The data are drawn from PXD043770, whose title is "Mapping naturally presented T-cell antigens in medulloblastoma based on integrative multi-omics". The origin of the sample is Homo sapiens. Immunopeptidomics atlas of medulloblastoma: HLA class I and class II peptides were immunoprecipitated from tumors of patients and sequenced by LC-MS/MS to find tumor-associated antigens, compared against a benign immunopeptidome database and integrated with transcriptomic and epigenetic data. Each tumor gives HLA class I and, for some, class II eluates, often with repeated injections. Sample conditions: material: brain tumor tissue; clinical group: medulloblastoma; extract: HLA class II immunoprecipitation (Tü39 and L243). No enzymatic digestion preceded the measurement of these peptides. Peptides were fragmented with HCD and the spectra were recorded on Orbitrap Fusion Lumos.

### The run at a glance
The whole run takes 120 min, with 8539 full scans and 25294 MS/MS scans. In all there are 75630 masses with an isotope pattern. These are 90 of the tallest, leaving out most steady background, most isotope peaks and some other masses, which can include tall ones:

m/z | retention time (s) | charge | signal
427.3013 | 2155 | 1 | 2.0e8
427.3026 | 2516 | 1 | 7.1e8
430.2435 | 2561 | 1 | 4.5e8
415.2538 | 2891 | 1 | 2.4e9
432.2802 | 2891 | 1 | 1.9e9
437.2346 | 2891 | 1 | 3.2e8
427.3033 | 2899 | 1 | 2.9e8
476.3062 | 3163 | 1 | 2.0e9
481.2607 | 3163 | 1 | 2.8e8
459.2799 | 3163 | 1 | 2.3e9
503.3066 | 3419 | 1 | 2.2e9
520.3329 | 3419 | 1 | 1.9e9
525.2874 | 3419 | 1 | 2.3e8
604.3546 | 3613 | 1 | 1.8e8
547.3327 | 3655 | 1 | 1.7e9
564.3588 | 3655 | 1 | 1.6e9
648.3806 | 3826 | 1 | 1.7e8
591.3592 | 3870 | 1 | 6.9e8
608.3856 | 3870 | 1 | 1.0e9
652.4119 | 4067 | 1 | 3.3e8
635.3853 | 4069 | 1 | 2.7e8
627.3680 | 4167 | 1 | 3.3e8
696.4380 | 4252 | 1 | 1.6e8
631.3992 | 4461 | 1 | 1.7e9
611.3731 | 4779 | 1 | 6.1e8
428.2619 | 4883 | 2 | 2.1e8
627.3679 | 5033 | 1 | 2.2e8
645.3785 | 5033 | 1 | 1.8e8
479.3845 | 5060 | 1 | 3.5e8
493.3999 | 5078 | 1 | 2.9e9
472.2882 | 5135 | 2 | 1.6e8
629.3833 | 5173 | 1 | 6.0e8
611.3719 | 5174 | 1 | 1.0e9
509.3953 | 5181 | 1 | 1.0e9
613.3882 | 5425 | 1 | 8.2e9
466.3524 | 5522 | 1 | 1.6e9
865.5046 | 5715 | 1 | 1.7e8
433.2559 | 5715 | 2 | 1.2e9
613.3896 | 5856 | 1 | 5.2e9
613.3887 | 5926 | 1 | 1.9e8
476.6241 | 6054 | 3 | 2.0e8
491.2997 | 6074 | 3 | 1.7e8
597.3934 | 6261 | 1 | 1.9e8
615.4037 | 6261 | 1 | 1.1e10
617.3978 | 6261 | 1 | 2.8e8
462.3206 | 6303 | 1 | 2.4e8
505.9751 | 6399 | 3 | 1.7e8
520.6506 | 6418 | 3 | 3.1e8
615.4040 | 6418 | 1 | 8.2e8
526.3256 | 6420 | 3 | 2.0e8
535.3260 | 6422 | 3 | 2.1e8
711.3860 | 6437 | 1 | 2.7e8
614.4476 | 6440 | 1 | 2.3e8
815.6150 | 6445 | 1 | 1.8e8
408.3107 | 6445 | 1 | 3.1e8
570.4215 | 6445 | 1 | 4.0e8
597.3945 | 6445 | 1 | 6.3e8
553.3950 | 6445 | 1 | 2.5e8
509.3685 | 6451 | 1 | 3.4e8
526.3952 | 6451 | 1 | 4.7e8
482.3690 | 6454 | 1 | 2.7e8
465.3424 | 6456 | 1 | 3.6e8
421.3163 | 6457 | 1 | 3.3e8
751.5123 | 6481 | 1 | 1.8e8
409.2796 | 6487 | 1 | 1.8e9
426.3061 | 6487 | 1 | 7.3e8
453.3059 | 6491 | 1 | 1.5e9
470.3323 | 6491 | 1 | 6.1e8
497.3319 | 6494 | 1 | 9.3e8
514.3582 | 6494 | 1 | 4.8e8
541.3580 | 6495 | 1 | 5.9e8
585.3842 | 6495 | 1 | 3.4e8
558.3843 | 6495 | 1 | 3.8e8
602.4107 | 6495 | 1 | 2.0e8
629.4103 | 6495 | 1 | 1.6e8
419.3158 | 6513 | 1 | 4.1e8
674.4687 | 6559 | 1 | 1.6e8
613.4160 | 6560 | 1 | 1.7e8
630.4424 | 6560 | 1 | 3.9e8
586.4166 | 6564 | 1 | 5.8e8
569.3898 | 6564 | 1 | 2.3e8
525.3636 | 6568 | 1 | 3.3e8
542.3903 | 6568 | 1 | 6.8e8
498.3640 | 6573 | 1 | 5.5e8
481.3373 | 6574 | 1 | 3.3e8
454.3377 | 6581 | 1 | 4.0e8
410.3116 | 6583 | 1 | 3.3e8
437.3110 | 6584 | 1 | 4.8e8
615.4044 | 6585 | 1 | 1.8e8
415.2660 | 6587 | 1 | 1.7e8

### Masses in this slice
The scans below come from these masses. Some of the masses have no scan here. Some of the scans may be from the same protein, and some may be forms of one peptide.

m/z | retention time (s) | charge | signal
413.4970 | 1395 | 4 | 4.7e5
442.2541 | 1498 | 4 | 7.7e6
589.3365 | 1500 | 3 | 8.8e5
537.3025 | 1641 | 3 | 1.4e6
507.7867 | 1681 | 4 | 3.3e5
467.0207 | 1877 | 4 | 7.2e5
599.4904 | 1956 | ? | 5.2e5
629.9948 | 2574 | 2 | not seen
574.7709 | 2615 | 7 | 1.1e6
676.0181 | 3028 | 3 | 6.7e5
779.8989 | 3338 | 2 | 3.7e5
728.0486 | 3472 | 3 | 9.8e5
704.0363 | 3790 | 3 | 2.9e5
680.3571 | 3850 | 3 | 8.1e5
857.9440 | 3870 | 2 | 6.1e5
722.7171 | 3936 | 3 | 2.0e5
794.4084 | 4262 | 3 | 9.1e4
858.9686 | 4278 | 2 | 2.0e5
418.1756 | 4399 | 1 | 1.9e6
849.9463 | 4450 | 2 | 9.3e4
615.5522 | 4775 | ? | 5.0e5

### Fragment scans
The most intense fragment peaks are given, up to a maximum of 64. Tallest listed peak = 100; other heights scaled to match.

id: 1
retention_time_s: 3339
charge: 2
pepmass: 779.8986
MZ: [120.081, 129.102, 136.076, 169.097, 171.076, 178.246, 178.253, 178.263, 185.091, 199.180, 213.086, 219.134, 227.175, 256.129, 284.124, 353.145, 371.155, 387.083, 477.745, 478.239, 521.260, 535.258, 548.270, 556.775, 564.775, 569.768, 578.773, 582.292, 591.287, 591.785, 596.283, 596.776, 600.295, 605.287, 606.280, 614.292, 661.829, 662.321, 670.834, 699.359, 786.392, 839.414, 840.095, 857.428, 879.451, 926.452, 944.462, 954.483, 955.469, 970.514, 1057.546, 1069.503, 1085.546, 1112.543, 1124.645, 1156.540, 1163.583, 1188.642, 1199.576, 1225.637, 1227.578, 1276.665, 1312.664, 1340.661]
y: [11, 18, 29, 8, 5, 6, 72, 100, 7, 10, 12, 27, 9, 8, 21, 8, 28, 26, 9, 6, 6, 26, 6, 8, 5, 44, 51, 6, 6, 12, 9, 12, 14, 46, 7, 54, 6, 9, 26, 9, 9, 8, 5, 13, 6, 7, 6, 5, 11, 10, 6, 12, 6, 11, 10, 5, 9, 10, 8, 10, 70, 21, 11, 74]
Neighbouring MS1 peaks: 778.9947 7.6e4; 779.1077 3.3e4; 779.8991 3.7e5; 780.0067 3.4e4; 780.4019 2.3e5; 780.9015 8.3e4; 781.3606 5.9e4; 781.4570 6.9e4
Possible identities:
  DPASPLRM[Oxidation]ANSALIS, near certain, 99%
Protein: Transmembrane glycoprotein NMB (GPNMB, Q14956)
Marked peaks: 169.097: int. PA, 185.091: a2, 199.180: int. LI-28, 213.086: b2, 219.134: y2, 227.175: int. LI, 256.129: a3, 284.124: b3, 353.145: b4-18, 371.155: b4, 478.239: b9(2+), 535.258: b10(2+), 569.768: b11-18(2+), 578.773: b11(2+), 605.287: b12-18(2+), 614.292: b12(2+), 661.829: b13-18(2+), 662.321: b13-17(2+), 670.834: b13(2+), 699.359: int. PLRM[Oxidation]AN, 955.469: b9, 1069.503: b10, 1124.645: y11-64, 1156.540: b11, 1163.583: b12-64, 1188.642: y11, 1199.576: a12, 1227.578: b12, 1276.665: b13-64, 1312.664: a13, 1340.661: b13

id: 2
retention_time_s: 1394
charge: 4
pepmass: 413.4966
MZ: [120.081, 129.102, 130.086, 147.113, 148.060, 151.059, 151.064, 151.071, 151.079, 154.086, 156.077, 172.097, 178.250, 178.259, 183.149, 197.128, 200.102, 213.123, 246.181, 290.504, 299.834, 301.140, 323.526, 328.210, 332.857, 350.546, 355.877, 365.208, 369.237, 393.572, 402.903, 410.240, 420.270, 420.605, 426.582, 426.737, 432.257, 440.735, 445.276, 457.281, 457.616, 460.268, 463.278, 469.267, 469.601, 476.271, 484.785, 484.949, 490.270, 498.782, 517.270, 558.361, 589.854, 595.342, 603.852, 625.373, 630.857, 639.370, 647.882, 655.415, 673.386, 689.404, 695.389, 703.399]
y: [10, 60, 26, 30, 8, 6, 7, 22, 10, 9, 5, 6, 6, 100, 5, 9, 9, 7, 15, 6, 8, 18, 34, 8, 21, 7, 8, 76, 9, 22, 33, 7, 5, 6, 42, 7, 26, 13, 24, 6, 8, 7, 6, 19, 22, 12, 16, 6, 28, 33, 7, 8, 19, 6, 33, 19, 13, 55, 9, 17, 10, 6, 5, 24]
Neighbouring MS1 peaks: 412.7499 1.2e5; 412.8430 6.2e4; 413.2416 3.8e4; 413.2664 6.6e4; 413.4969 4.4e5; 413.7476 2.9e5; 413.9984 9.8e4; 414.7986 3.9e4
Possible identities:
  RRHGRAYVPIAQVK, near certain, 99%
Protein: Transmembrane glycoprotein NMB (GPNMB, Q14956)
Marked peaks: 129.102: y1-18, 130.086: y1-17, 147.113: y1, 197.128: int. VP, 200.102: int. AQ, 246.181: y2, 299.834: b7(3+), 328.210: y6(2+), 332.857: b8(3+), 365.208: b9(3+), 402.903: b10(3+), 410.240: int. PIAQ, 426.582: b11(3+), 432.257: b3-18, 440.735: b7-17(2+), 445.276: y4, 469.267: b12(3+), 469.601: b12(3+)+i, 498.782: b8(2+), 558.361: y5, 595.342: b10-17(2+), 603.852: b10(2+), 630.857: b11-17(2+), 639.370: b11(2+), 655.415: y6, 703.399: b12(2+)

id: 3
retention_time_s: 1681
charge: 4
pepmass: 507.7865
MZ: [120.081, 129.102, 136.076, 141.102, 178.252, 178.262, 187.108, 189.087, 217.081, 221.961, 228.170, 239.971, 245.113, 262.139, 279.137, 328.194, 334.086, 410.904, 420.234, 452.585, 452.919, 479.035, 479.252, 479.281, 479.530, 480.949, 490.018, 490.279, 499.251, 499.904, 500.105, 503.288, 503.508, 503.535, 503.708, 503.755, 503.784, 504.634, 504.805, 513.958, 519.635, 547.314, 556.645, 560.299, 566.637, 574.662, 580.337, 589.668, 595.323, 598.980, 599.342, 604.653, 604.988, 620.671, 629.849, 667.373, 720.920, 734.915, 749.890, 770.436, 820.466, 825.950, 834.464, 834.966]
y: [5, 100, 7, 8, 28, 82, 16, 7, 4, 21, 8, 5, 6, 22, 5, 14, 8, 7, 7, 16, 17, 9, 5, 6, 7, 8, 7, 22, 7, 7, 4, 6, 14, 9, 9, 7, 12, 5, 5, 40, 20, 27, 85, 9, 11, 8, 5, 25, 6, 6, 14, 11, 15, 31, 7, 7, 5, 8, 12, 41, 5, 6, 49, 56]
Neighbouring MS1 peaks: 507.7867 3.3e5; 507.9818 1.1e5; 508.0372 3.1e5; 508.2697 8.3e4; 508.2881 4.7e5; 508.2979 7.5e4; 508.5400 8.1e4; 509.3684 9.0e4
Possible identities:
  VYRRHGRAYVPIAQVKD, very likely, 90%
Protein: Transmembrane glycoprotein NMB (GPNMB, Q14956)
Marked peaks: 136.076: imm. Y, 245.113: y2-17, 262.139: y2, 328.194: y6-18(2+), 420.234: b10(3+), 452.585: b11(3+), 452.919: b11(3+)+i, 490.279: b12(3+), 503.288: parent-18(4+), 503.535: parent-18(4+)+i, 503.784: parent-18(4+)+2i, 513.958: b13(3+), 556.645: b14(3+), 560.299: y5, 589.668: b15(3+), 629.849: b10(2+), 734.915: b12(2+), 770.436: y7, 825.950: b14-17(2+), 834.464: b14(2+), 834.966: b14(2+)+i

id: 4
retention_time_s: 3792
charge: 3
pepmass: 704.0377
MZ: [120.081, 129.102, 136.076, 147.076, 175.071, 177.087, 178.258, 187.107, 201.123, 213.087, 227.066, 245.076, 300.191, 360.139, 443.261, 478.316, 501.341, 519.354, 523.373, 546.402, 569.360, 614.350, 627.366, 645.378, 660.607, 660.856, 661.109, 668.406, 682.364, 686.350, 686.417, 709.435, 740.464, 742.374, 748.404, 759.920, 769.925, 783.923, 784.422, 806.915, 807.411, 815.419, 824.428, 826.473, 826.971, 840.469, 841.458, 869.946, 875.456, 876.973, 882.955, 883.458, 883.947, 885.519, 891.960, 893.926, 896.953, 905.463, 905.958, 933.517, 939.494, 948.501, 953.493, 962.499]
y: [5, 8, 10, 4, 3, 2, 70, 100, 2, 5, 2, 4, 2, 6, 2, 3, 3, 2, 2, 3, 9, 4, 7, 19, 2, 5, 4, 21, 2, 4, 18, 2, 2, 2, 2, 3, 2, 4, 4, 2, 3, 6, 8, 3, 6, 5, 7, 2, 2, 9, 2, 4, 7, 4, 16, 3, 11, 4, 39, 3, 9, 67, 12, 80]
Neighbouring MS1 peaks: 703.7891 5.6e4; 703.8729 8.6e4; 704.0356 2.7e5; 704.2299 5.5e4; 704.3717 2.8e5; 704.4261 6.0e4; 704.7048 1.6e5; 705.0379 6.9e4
Possible identities:
  EDIAYQLSRSRNITYLPA, very likely, 90%
Protein: Prohibitin 1 (PHB1, P35232)
Marked peaks: 136.076: imm. Y, 187.107: y2, 201.123: int. LS, 227.066: b2-18, 245.076: b2, 300.191: y3, 759.920: y13(2+), 815.419: b14-18(2+), 824.428: b14(2+), 841.458: y14(2+), 876.973: y15(2+), 896.953: b15-18(2+), 905.958: b15(2+), 933.517: y16(2+), 953.493: b16-18(2+), 962.499: b16(2+)

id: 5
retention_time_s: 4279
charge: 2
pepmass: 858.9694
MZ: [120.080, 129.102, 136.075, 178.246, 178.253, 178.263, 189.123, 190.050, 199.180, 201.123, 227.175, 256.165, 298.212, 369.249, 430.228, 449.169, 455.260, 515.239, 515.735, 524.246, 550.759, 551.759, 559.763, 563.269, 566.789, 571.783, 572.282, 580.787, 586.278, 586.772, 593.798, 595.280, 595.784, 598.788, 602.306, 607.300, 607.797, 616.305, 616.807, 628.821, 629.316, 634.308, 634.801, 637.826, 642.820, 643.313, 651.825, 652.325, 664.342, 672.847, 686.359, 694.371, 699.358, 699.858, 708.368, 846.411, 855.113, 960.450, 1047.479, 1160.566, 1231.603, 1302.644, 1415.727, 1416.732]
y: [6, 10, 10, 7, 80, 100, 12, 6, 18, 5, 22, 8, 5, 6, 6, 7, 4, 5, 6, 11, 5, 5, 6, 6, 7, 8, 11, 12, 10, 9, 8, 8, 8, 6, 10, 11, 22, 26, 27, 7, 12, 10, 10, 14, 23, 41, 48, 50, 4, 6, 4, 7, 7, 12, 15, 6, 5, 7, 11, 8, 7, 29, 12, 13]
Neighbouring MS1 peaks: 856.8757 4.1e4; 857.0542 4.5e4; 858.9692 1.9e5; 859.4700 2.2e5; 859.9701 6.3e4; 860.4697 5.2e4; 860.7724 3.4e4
Possible identities:
  TPQKNNYNSIAAILIG, near certain, 99%
Protein: Protein EVI2B (EVI2B, P34910)
Marked peaks: 136.075: imm. Y, 189.123: y2, 199.180: int. IL-28, 201.123: int. SI, 227.175: int. IL, 256.165: int. IAA, 298.212: int. AIL, 369.249: int. IAAI, 455.260: b4, 515.239: b9-18(2+), 515.735: b9-17(2+), 524.246: b9(2+), 571.783: b10-18(2+), 572.282: b10-18(2+)+i, 580.787: b10(2+), 607.300: b11-18(2+), 607.797: b11-17(2+), 616.305: b11(2+), 616.807: b11(2+)+i, 642.820: b12-18(2+), 643.313: b12-17(2+), 651.825: b12(2+), 652.325: b12(2+)+i, 699.358: b13-18(2+), 699.858: b13-17(2+), 708.368: b13(2+), 846.411: b7, 960.450: b8, 1047.479: b9, 1160.566: b10, 1231.603: b11, 1302.644: b12, 1415.727: b13, 1416.732: b13+i

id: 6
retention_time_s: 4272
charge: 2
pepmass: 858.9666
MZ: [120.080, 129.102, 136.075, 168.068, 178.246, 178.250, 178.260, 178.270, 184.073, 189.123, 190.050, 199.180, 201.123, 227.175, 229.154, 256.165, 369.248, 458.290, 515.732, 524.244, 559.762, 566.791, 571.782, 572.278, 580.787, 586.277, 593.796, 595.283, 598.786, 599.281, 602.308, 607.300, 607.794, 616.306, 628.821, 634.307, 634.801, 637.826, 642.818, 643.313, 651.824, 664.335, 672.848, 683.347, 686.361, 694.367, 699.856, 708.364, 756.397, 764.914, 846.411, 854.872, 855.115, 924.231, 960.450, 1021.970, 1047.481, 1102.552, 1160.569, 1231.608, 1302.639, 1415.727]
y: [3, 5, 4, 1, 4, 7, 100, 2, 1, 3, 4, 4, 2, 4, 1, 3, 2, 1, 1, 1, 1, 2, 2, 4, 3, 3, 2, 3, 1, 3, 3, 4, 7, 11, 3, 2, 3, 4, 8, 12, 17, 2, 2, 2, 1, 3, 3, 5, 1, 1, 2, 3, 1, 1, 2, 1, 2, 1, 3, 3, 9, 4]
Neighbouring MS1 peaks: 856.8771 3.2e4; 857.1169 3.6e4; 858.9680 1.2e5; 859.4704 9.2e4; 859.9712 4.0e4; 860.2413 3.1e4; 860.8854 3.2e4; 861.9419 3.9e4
Same precursor as scan 5 and at about the same time. The peaks in common include scan 5's b10(2+), b11, b11(2+), b12, b12(2+), b13, b13(2+) and y2.
Possible identities:
  TPQKNNYNSIAAILIG, near certain, 99%
Protein: Protein EVI2B (EVI2B, P34910)
Marked peaks: 136.075: imm. Y, 189.123: y2, 256.165: int. IAA, 369.248: int. IAAI, 515.732: b9-17(2+), 524.244: b9(2+), 571.782: b10-18(2+), 572.278: b10-17(2+), 580.787: b10(2+), 607.300: b11-18(2+), 607.794: b11-17(2+), 616.306: b11(2+), 642.818: b12-18(2+), 643.313: b12-17(2+), 651.824: b12(2+), 683.347: b6, 699.856: b13-17(2+), 708.364: b13(2+), 756.397: b14-17(2+), 764.914: b14(2+), 846.411: b7, 960.450: b8, 1047.481: b9, 1160.569: b10, 1231.608: b11, 1302.639: b12, 1415.727: b13

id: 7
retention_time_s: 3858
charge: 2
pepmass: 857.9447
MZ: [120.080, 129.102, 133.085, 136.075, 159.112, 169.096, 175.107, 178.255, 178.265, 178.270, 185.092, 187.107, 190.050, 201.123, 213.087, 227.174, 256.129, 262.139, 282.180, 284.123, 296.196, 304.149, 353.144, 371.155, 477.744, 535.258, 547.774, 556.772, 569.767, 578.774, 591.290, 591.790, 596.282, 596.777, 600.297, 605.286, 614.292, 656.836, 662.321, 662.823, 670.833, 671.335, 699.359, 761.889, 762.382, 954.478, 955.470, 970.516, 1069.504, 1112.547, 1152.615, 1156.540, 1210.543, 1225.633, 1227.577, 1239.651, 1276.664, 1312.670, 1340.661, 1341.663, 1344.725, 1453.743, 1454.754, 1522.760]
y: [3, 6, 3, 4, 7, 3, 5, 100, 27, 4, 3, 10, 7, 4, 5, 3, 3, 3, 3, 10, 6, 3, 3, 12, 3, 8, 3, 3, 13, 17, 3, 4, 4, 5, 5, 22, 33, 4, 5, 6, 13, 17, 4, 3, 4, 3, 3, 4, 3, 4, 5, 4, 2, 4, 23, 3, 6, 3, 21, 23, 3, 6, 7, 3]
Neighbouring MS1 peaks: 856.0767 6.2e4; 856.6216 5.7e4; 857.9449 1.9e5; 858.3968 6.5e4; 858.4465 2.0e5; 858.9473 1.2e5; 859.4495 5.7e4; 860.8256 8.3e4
Relative to scan 1, the neutral mass is about 156.09 Da heavier. The peaks in common include scan 1's b10, b10(2+), b11, b11(2+), b12, b12(2+), b13 and b13(2+). Shifted by that mass: that scan's y11 to 1344.725 (y13 here).
Possible identities:
  DPASPLRM[Oxidation]ANSALISVG, near certain, 99%
Protein: Transmembrane glycoprotein NMB (GPNMB, Q14956)
Marked peaks: 159.112: int. SV-28, 169.096: int. PA, 175.107: y2, 185.092: a2, 187.107: int. SV, 201.123: int. IS, 213.087: b2, 227.174: int. LI, 256.129: a3, 262.139: y3, 284.123: b3, 353.144: b4-18, 371.155: b4, 535.258: b10(2+), 569.767: b11-18(2+), 578.774: b11(2+), 605.286: b12-18(2+), 614.292: b12(2+), 662.321: b13-17(2+), 662.823: b13-17(2+)+i, 670.833: b13(2+), 671.335: b13(2+)+i, 699.359: int. PLRM[Oxidation]AN, 761.889: b15-18(2+), 762.382: b15-17(2+), 955.470: b9, 1069.504: b10, 1156.540: b11, 1210.543: b12-17, 1227.577: b12, 1276.664: b13-64, 1312.670: a13, 1340.661: b13, 1341.663: b13+i, 1344.725: y13, 1453.743: b14, 1454.754: b14+i, 1522.760: b15-18

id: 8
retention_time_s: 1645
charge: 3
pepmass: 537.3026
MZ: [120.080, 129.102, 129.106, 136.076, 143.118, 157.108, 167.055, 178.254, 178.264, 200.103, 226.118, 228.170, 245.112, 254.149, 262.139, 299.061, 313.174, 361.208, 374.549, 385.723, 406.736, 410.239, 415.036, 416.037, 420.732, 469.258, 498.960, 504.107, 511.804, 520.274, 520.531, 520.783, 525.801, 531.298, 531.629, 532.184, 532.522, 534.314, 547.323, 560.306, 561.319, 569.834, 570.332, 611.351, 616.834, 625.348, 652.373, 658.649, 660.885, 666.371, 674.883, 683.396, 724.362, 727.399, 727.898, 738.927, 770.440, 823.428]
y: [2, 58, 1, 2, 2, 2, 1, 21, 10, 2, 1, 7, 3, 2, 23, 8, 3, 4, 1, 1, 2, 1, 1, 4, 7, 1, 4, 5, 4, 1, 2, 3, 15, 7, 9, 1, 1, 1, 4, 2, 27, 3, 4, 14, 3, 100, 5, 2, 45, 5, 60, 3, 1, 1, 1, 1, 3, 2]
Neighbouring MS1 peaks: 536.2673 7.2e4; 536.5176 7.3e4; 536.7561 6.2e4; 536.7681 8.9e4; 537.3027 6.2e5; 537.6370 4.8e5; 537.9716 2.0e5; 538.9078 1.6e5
Against scan 3, this peptide measures about 418.23 Da lighter. The peaks in common include that scan's y2, y5 and y7. Moved by the same mass, divided by the ion's charge: that scan's b10(2+) to 420.732 (b7(2+) here), b12(2+) to 525.801 (b9(2+) here), b14(2+) to 625.348 (b11(2+) here).
Possible identities:
  RHGRAYVPIAQVKD, near certain, 99%
Protein: Transmembrane glycoprotein NMB (GPNMB, Q14956)
Marked peaks: 136.076: imm. Y, 200.103: int. AQ, 228.170: int. VK, 245.112: y2-17, 254.149: b4(2+), 262.139: y2, 361.208: y3, 385.723: y7(2+), 410.239: int. PIAQ, 420.732: b7(2+), 469.258: b8(2+), 525.801: b9(2+), 531.298: parent-18(3+), 531.629: parent-17(3+), 560.306: y5, 561.319: b10(2+), 616.834: b11-17(2+), 625.348: b11(2+), 666.371: b12-17(2+), 674.883: b12(2+), 724.362: b6-17, 727.399: y13(2+), 727.898: y13(2+)+i, 738.927: b13(2+), 770.440: y7, 823.428: b7-17

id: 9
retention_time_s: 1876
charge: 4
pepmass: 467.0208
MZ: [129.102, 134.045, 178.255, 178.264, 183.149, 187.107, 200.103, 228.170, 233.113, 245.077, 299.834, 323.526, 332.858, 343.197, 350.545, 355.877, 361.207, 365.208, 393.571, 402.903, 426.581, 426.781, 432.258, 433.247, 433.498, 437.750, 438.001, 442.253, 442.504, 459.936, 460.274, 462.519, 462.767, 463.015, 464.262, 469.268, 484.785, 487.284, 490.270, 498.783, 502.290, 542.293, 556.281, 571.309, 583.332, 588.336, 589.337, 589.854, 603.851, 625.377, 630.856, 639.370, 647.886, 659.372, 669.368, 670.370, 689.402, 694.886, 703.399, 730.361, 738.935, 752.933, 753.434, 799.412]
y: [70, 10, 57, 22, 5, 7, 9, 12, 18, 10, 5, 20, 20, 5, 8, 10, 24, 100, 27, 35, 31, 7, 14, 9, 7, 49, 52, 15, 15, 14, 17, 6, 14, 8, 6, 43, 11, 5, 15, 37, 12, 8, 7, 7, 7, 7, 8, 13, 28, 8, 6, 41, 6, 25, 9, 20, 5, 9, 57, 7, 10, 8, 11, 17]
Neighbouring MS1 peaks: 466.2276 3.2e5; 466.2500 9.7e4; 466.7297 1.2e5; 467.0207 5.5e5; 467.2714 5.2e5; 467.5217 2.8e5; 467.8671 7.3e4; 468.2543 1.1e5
Relative to scan 2, this peptide measures about 214.10 Da heavier. The peaks in common include scan 2's b8(3+), b9(3+), b10(2+), b10(3+), b11(2+), b11(3+), b12(2+) and b12(3+). Moved by the same mass: that scan's y1 to 361.207 (y3 here), y2 to 460.274 (y4 here), y4 to 659.372 (y6 here).
Possible identities:
  RRHGRAYVPIAQVKDV, near certain, 99%
Protein: Transmembrane glycoprotein NMB (GPNMB, Q14956)
Marked peaks: 200.103: int. AQ, 228.170: int. VK, 233.113: y2, 299.834: b7(3+), 332.858: b8(3+), 343.197: y3-18, 361.207: y3, 365.208: b9(3+), 402.903: b10(3+), 426.581: b11(3+), 432.258: b3-18, 460.274: y4, 462.519: parent-18(4+), 462.767: parent-17(4+), 463.015: parent-17(4+)+i, 469.268: b12(3+), 498.783: b8(2+), 502.290: b13(3+), 571.309: y5-17, 583.332: b15(3+), 588.336: y5, 603.851: b10(2+), 630.856: b11-17(2+), 639.370: b11(2+), 659.372: y6, 694.886: b12-17(2+), 703.399: b12(2+), 752.933: b13(2+), 753.434: b13(2+)+i

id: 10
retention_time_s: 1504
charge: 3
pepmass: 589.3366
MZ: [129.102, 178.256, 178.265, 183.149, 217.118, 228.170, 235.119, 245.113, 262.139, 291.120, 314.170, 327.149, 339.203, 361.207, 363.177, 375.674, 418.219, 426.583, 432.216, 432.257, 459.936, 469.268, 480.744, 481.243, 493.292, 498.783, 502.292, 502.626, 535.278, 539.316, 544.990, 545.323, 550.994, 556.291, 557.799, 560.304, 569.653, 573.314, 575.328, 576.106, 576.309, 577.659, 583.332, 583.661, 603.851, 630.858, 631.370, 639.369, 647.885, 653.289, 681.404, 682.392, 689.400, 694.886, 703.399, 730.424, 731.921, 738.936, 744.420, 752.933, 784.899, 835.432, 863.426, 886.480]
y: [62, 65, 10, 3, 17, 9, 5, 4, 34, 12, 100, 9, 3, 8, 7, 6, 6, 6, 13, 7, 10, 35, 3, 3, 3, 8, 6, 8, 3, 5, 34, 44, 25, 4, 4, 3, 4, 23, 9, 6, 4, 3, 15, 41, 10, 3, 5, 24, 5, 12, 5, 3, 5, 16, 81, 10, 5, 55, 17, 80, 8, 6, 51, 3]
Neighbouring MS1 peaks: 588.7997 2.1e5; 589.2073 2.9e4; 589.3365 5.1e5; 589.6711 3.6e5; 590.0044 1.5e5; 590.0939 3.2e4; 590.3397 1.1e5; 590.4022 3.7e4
Compared with scan 9, the neutral mass is about 99.07 Da lighter. Recurring here: that scan's b8(2+), b10(2+), b11(2+), b12(2+) and b13(2+). Shifted by that mass: scan 9's y3 to 262.139 (y2 here), y4 to 361.207 (y3 here), y6 to 560.304 (y5 here).
Possible identities:
  RRHGRAYVPIAQVKD, very likely, 90%
Protein: Transmembrane glycoprotein NMB (GPNMB, Q14956)
Marked peaks: 245.113: y2-17, 262.139: y2, 361.207: y3, 432.257: b3-18, 498.783: b8(2+), 560.304: y5, 583.332: parent-18(3+), 583.661: parent-17(3+), 603.851: b10(2+), 630.858: b11-17(2+), 639.369: b11(2+), 694.886: b12-17(2+), 703.399: b12(2+), 744.420: b13-17(2+), 752.933: b13(2+)

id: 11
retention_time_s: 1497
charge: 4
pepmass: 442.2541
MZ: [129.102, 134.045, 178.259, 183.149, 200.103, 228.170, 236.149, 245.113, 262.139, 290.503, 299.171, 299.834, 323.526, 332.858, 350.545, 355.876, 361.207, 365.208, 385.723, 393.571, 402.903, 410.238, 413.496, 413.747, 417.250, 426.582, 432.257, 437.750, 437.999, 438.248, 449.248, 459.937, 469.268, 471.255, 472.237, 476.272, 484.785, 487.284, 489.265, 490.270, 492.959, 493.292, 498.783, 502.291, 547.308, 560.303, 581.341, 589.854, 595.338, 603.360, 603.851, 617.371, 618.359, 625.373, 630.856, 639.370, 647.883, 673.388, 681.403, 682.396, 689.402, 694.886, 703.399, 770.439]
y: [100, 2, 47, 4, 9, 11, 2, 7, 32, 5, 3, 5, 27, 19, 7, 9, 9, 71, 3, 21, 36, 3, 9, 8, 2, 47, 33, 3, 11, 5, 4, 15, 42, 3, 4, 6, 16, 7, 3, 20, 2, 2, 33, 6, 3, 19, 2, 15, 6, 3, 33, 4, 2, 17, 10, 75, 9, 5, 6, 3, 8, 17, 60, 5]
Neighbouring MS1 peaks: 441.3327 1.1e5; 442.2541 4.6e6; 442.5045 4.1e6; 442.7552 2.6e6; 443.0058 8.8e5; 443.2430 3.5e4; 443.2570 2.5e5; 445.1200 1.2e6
Same neutral mass as scan 10, at another charge and at about the same time. The peaks in common include that scan's b8(2+), b10(2+), b11(2+), b12(2+), y2, y3 and y5.
Possible identities:
  RRHGRAYVPIAQVKD, near certain, 99%
Protein: Transmembrane glycoprotein NMB (GPNMB, Q14956)
Marked peaks: 134.045: y1, 200.103: int. AQ, 228.170: int. VK, 245.113: y2-17, 262.139: y2, 299.171: int. AQV, 299.834: b7(3+), 332.858: b8(3+), 361.207: y3, 365.208: b9(3+), 385.723: y7(2+), 402.903: b10(3+), 410.238: int. PIAQ, 426.582: b11(3+), 432.257: b3-18, 437.750: parent-18(4+), 437.999: parent-17(4+), 438.248: parent-17(4+)+i, 449.248: b7(2+), 469.268: b12(3+), 471.255: y4-18, 472.237: y4-17, 489.265: y4, 498.783: b8(2+), 502.291: b13(3+), 547.308: b9(2+), 560.303: y5, 595.338: b10-17(2+), 603.851: b10(2+), 630.856: b11-17(2+), 639.370: b11(2+), 673.388: y6, 694.886: b12-17(2+), 703.399: b12(2+), 770.439: y7

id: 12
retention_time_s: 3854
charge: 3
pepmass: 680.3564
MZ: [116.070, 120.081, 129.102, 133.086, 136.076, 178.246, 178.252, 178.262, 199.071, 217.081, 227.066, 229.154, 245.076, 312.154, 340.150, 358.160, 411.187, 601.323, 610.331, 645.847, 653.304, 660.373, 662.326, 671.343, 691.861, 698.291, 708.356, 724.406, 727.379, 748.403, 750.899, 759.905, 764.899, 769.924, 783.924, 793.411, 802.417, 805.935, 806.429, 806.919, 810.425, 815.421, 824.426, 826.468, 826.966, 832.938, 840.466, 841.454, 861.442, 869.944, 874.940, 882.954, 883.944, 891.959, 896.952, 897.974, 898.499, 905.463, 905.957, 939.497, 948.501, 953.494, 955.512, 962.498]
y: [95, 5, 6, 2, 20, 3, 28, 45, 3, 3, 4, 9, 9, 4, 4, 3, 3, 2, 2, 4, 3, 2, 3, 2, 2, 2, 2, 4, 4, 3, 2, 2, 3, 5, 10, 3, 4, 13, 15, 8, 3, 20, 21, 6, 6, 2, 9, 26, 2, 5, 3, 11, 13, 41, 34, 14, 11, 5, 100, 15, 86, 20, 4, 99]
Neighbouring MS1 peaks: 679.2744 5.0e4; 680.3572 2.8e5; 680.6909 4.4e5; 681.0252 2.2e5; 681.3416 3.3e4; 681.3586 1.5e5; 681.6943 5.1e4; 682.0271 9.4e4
Compared with scan 4, the neutral mass is about 71.04 Da lighter. Shared peaks include that scan's b2, b14(2+), b15(2+) and b16(2+). Shifted by that mass, divided by the ion's charge: scan 4's y3 to 229.154 (y2 here), y13(2+) to 724.406 (y12(2+) here), y14(2+) to 805.935 (y13(2+) here), y15(2+) to 841.454 (y14(2+) here).
Possible identities:
  EDIAYQLSRSRNITYLP, near certain, 99%
Protein: Prohibitin 1 (PHB1, P35232)
Marked peaks: 116.070: y1, 136.076: imm. Y, 217.081: a2, 227.066: b2-18, 229.154: y2, 245.076: b2, 340.150: b3-18, 358.160: b3, 411.187: b4-18, 660.373: y11(2+), 708.356: b12-18(2+), 724.406: y12(2+), 764.899: b13-18(2+), 805.935: y13(2+), 806.429: y13(2+)+i, 815.421: b14-18(2+), 824.426: b14(2+), 832.938: y14-17(2+), 841.454: y14(2+), 896.952: b15-18(2+), 905.957: b15(2+), 953.494: b16-18(2+), 955.512: y16(2+), 962.498: b16(2+)

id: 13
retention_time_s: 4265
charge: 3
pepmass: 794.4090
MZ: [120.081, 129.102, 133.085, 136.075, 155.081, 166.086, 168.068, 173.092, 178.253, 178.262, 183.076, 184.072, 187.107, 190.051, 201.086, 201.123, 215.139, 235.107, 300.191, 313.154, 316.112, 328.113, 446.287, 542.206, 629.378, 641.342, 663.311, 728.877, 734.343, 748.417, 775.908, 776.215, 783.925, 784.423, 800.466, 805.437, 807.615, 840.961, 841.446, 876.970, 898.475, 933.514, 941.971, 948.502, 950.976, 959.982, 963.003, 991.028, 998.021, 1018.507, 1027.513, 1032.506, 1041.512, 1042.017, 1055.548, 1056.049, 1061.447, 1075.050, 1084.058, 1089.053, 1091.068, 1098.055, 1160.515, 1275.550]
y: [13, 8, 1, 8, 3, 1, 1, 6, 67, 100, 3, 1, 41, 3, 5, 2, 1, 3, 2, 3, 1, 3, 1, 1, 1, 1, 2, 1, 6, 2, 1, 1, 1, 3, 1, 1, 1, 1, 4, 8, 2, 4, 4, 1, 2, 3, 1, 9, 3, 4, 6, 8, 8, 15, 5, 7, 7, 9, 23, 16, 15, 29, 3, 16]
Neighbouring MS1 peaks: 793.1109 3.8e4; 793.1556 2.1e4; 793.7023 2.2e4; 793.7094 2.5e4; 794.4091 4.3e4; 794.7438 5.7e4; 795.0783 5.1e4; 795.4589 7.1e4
Against scan 4, the neutral mass is about 271.11 Da heavier. Recurring here: scan 4's y2, y3, y14(2+), y15(2+) and y16(2+). Shifted by that mass, divided by the ion's charge: scan 4's b14(2+) to 959.982 (b17(2+) here), b15(2+) to 1041.512 (b18(2+) here), b16(2+) to 1098.055 (b19(2+) here).
Possible identities:
  EAAEDIAYQLSRSRNITYLPA, very likely, 90%
Protein: Prohibitin 1 (PHB1, P35232)
Marked peaks: 136.075: imm. Y, 173.092: a2, 183.076: b2-18, 187.107: y2, 201.086: b2, 300.191: y3, 316.112: int. AED, 841.446: y14(2+), 876.970: y15(2+), 933.514: y16(2+), 950.976: b17-18(2+), 959.982: b17(2+), 991.028: y17(2+), 1032.506: b18-18(2+), 1041.512: b18(2+), 1042.017: b18(2+)+i, 1055.548: y18(2+), 1056.049: y18(2+)+i, 1089.053: b19-18(2+), 1091.068: y19(2+), 1098.055: b19(2+)

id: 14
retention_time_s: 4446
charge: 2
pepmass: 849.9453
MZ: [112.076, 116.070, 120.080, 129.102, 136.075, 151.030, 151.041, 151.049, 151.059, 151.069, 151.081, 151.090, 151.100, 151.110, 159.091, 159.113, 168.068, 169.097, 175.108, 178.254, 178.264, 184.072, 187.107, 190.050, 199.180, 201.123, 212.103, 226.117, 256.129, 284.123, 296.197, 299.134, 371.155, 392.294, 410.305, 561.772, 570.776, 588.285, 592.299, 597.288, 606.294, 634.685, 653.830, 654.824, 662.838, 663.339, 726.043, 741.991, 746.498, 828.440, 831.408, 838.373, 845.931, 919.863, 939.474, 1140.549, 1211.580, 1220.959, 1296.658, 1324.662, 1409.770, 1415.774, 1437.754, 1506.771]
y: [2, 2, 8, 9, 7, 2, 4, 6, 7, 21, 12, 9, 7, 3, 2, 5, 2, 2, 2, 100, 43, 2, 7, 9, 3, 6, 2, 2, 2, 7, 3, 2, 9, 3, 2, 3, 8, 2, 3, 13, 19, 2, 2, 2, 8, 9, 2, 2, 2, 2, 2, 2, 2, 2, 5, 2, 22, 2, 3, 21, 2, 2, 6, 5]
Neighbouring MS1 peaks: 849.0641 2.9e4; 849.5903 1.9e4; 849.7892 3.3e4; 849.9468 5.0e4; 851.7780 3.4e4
Relative to scan 7, this peptide measures about 16.00 Da lighter. Recurring here: that scan's b3, b4 and y2. Moved by the same mass, divided by the ion's charge: scan 7's b9 to 939.474, b11 to 1140.549, b11(2+) to 570.776, b12 to 1211.580, b12(2+) to 606.294.
Possible identities:
  DPASPLRMANSALISVG, near certain, 99%
Protein: Transmembrane glycoprotein NMB (GPNMB, Q14956)
Marked peaks: 175.108: y2, 256.129: a3, 284.123: b3, 371.155: b4, 561.772: b11-18(2+), 570.776: b11(2+), 597.288: b12-18(2+), 606.294: b12(2+), 653.830: b13-18(2+), 662.838: b13(2+), 663.339: b13(2+)+i, 939.474: b9, 1140.549: b11, 1211.580: b12, 1324.662: b13, 1415.774: y14, 1437.754: b14, 1506.771: b15-18

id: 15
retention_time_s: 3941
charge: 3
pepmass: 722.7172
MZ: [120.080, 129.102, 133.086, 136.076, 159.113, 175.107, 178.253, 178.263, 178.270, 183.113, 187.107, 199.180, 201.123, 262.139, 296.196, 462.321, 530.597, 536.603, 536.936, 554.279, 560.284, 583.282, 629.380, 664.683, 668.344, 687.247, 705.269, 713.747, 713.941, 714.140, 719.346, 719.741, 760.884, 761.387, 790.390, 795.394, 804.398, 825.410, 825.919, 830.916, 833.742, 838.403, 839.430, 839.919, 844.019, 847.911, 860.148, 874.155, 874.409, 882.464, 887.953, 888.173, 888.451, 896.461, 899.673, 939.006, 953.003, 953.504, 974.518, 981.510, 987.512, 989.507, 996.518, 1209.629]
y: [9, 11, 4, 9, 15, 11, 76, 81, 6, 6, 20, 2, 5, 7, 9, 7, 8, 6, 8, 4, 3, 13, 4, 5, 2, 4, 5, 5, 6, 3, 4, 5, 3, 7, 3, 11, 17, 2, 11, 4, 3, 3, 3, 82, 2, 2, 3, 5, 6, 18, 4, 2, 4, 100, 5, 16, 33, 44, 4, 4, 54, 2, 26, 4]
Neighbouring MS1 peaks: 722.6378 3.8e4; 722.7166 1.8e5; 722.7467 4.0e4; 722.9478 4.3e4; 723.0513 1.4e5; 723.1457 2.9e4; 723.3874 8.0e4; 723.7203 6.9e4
Compared with scan 14, the neutral mass is about 467.25 Da heavier. The peaks in common include that scan's y2. Moved by the same mass, divided by the ion's charge: that scan's b4 to 838.403 (b8 here), b11(2+) to 804.398 (b15(2+) here), b12(2+) to 839.919 (b16(2+) here), b13(2+) to 896.461 (b17(2+) here).
Possible identities:
  VPDRDPASPLRMANSALISVG, very likely, 90%
Protein: Transmembrane glycoprotein NMB (GPNMB, Q14956)
Marked peaks: 159.113: int. SV-28, 175.107: y2, 183.113: int. IS-18, 187.107: int. SV, 201.123: int. IS, 262.139: y3, 583.282: b5, 668.344: b12(2+), 760.884: b14(2+), 795.394: b15-18(2+), 804.398: b15(2+), 830.916: b16-18(2+), 838.403: b8, 839.919: b16(2+), 887.953: b17-17(2+), 888.451: b17-17(2+)+i, 896.461: b17(2+), 953.003: b18(2+), 953.504: b18(2+)+i, 987.512: b19-18(2+), 996.518: b19(2+)

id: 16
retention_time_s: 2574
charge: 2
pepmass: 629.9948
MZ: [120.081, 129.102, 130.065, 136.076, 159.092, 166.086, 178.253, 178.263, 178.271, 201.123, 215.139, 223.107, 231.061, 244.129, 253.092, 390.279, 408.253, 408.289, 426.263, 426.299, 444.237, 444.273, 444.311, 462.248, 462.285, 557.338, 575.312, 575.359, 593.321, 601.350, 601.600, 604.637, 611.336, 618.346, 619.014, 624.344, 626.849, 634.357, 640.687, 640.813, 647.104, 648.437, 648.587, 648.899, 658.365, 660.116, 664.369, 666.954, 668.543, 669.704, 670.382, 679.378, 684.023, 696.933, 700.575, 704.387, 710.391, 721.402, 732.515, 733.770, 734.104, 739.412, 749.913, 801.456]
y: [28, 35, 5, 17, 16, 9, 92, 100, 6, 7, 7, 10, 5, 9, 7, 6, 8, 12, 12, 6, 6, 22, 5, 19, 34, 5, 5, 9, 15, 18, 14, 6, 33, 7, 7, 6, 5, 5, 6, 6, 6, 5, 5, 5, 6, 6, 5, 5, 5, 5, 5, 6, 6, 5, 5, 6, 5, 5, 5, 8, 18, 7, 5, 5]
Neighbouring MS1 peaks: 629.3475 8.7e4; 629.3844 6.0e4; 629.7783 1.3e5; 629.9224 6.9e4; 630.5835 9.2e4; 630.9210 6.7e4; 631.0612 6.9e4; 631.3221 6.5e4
Possible identities: none found

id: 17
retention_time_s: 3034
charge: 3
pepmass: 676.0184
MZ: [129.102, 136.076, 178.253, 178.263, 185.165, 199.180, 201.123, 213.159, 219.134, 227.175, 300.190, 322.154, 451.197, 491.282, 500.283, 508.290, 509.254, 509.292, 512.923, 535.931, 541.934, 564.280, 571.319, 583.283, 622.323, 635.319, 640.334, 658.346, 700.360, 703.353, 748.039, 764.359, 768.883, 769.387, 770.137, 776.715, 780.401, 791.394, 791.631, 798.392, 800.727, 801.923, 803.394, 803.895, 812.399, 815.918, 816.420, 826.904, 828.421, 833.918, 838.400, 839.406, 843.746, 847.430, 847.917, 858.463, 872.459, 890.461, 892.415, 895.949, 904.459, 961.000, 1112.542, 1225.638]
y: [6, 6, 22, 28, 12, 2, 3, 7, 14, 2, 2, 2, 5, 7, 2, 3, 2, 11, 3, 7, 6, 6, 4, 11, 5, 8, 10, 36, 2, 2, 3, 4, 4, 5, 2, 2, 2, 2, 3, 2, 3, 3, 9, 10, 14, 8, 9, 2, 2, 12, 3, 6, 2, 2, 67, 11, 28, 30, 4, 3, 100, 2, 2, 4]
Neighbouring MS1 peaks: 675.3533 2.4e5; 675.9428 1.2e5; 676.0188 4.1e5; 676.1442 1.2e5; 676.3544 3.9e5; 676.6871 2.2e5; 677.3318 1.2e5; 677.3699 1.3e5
Relative to scan 1, the neutral mass is about 467.25 Da heavier. The peaks in common include scan 1's y2. Moved by the same mass, divided by the ion's charge: scan 1's b4 to 838.400 (b8 here), b10(2+) to 768.883 (b14(2+) here), b11(2+) to 812.399 (b15(2+) here), b12(2+) to 847.917 (b16(2+) here), b13(2+) to 904.459 (b17(2+) here).
Possible identities:
  VPDRDPASPLRM[Oxidation]ANSALIS, very likely, 90%
Protein: Transmembrane glycoprotein NMB (GPNMB, Q14956)
Marked peaks: 199.180: int. LI-28, 201.123: y2-18, 219.134: y2, 227.175: int. LI, 583.283: b5, 658.346: y7-17, 703.353: b13-17(2+), 768.883: b14(2+), 769.387: b14(2+)+i, 803.394: b15-18(2+), 803.895: b15-18(2+)+i, 812.399: b15(2+), 838.400: b8, 839.406: b16-17(2+), 847.917: b16(2+), 895.949: b17-17(2+), 904.459: b17(2+), 961.000: b18(2+)

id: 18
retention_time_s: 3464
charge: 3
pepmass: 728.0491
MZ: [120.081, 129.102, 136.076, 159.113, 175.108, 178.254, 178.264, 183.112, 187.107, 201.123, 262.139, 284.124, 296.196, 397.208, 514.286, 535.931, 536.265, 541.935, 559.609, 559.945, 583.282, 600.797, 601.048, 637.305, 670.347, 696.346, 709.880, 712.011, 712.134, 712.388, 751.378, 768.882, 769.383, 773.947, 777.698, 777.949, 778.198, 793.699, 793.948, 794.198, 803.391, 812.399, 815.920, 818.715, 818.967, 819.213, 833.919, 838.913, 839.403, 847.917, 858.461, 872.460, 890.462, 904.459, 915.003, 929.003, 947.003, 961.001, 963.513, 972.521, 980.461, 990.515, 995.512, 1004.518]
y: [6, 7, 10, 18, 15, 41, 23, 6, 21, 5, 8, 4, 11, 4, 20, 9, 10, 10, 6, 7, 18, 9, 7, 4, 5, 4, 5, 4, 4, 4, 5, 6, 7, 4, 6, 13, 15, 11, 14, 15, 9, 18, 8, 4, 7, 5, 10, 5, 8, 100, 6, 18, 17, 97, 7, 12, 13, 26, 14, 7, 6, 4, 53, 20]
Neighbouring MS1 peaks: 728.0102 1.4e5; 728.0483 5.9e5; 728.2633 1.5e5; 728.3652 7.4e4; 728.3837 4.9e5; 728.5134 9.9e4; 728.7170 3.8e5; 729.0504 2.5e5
Against scan 15, this peptide measures about 16.00 Da heavier. Shared peaks include scan 15's b5, y2 and y3. Moved by the same mass, divided by the ion's charge: that scan's b14(2+) to 768.882, b15(2+) to 812.399, b16(2+) to 847.917, b17(2+) to 904.459, b18(2+) to 961.001.
Possible identities:
  VPDRDPASPLRM[Oxidation]ANSALISVG, very likely, 90%
Protein: Transmembrane glycoprotein NMB (GPNMB, Q14956)
Marked peaks: 159.113: int. SV-28, 175.108: y2, 183.112: int. IS-18, 187.107: int. SV, 201.123: int. IS, 262.139: y3, 284.124: int. DPA, 583.282: b5, 751.378: b7, 768.882: b14(2+), 769.383: b14(2+)+i, 803.391: b15-18(2+), 812.399: b15(2+), 838.913: b16-18(2+), 839.403: b16-17(2+), 847.917: b16(2+), 904.459: b17(2+), 961.001: b18(2+), 995.512: b19-18(2+), 1004.518: b19(2+)

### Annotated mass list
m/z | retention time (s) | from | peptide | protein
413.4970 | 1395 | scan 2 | RRHGRAYVPIAQVK | GPNMB
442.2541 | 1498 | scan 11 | RRHGRAYVPIAQVKD | GPNMB
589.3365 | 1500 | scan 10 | RRHGRAYVPIAQVKD | GPNMB
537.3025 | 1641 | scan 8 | RHGRAYVPIAQVKD | GPNMB
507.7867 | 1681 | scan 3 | VYRRHGRAYVPIAQVKD | GPNMB
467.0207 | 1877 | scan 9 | RRHGRAYVPIAQVKDV | GPNMB
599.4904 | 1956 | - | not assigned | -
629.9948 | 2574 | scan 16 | not assigned | -
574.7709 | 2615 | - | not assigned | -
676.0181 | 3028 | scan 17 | VPDRDPASPLRM[Oxidation]ANSALIS | GPNMB
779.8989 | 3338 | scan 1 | DPASPLRM[Oxidation]ANSALIS | GPNMB
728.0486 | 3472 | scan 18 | VPDRDPASPLRM[Oxidation]ANSALISVG | GPNMB
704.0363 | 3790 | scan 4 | EDIAYQLSRSRNITYLPA | PHB1
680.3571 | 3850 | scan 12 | EDIAYQLSRSRNITYLP | PHB1
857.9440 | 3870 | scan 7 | DPASPLRM[Oxidation]ANSALISVG | GPNMB
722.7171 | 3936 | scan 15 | VPDRDPASPLRMANSALISVG | GPNMB
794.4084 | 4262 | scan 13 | EAAEDIAYQLSRSRNITYLPA | PHB1
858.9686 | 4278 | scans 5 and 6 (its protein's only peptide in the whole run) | TPQKNNYNSIAAILIG | EVI2B (rests on one peptide)
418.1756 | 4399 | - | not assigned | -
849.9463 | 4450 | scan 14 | DPASPLRMANSALISVG | GPNMB
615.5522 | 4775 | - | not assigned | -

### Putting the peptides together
- Scans 1, 2, 3, 7, 8, 9, 10, 11, 14, 15, 17 and 18: 9 peptides of Transmembrane glycoprotein NMB (GPNMB, Q14956). These scans cover residues 212-229 and 485-505 of its 572 residues.
- Scans 4, 12 and 13: 3 peptides of Prohibitin 1 (PHB1, P35232). These scans cover residues 242-262 of its 272 residues.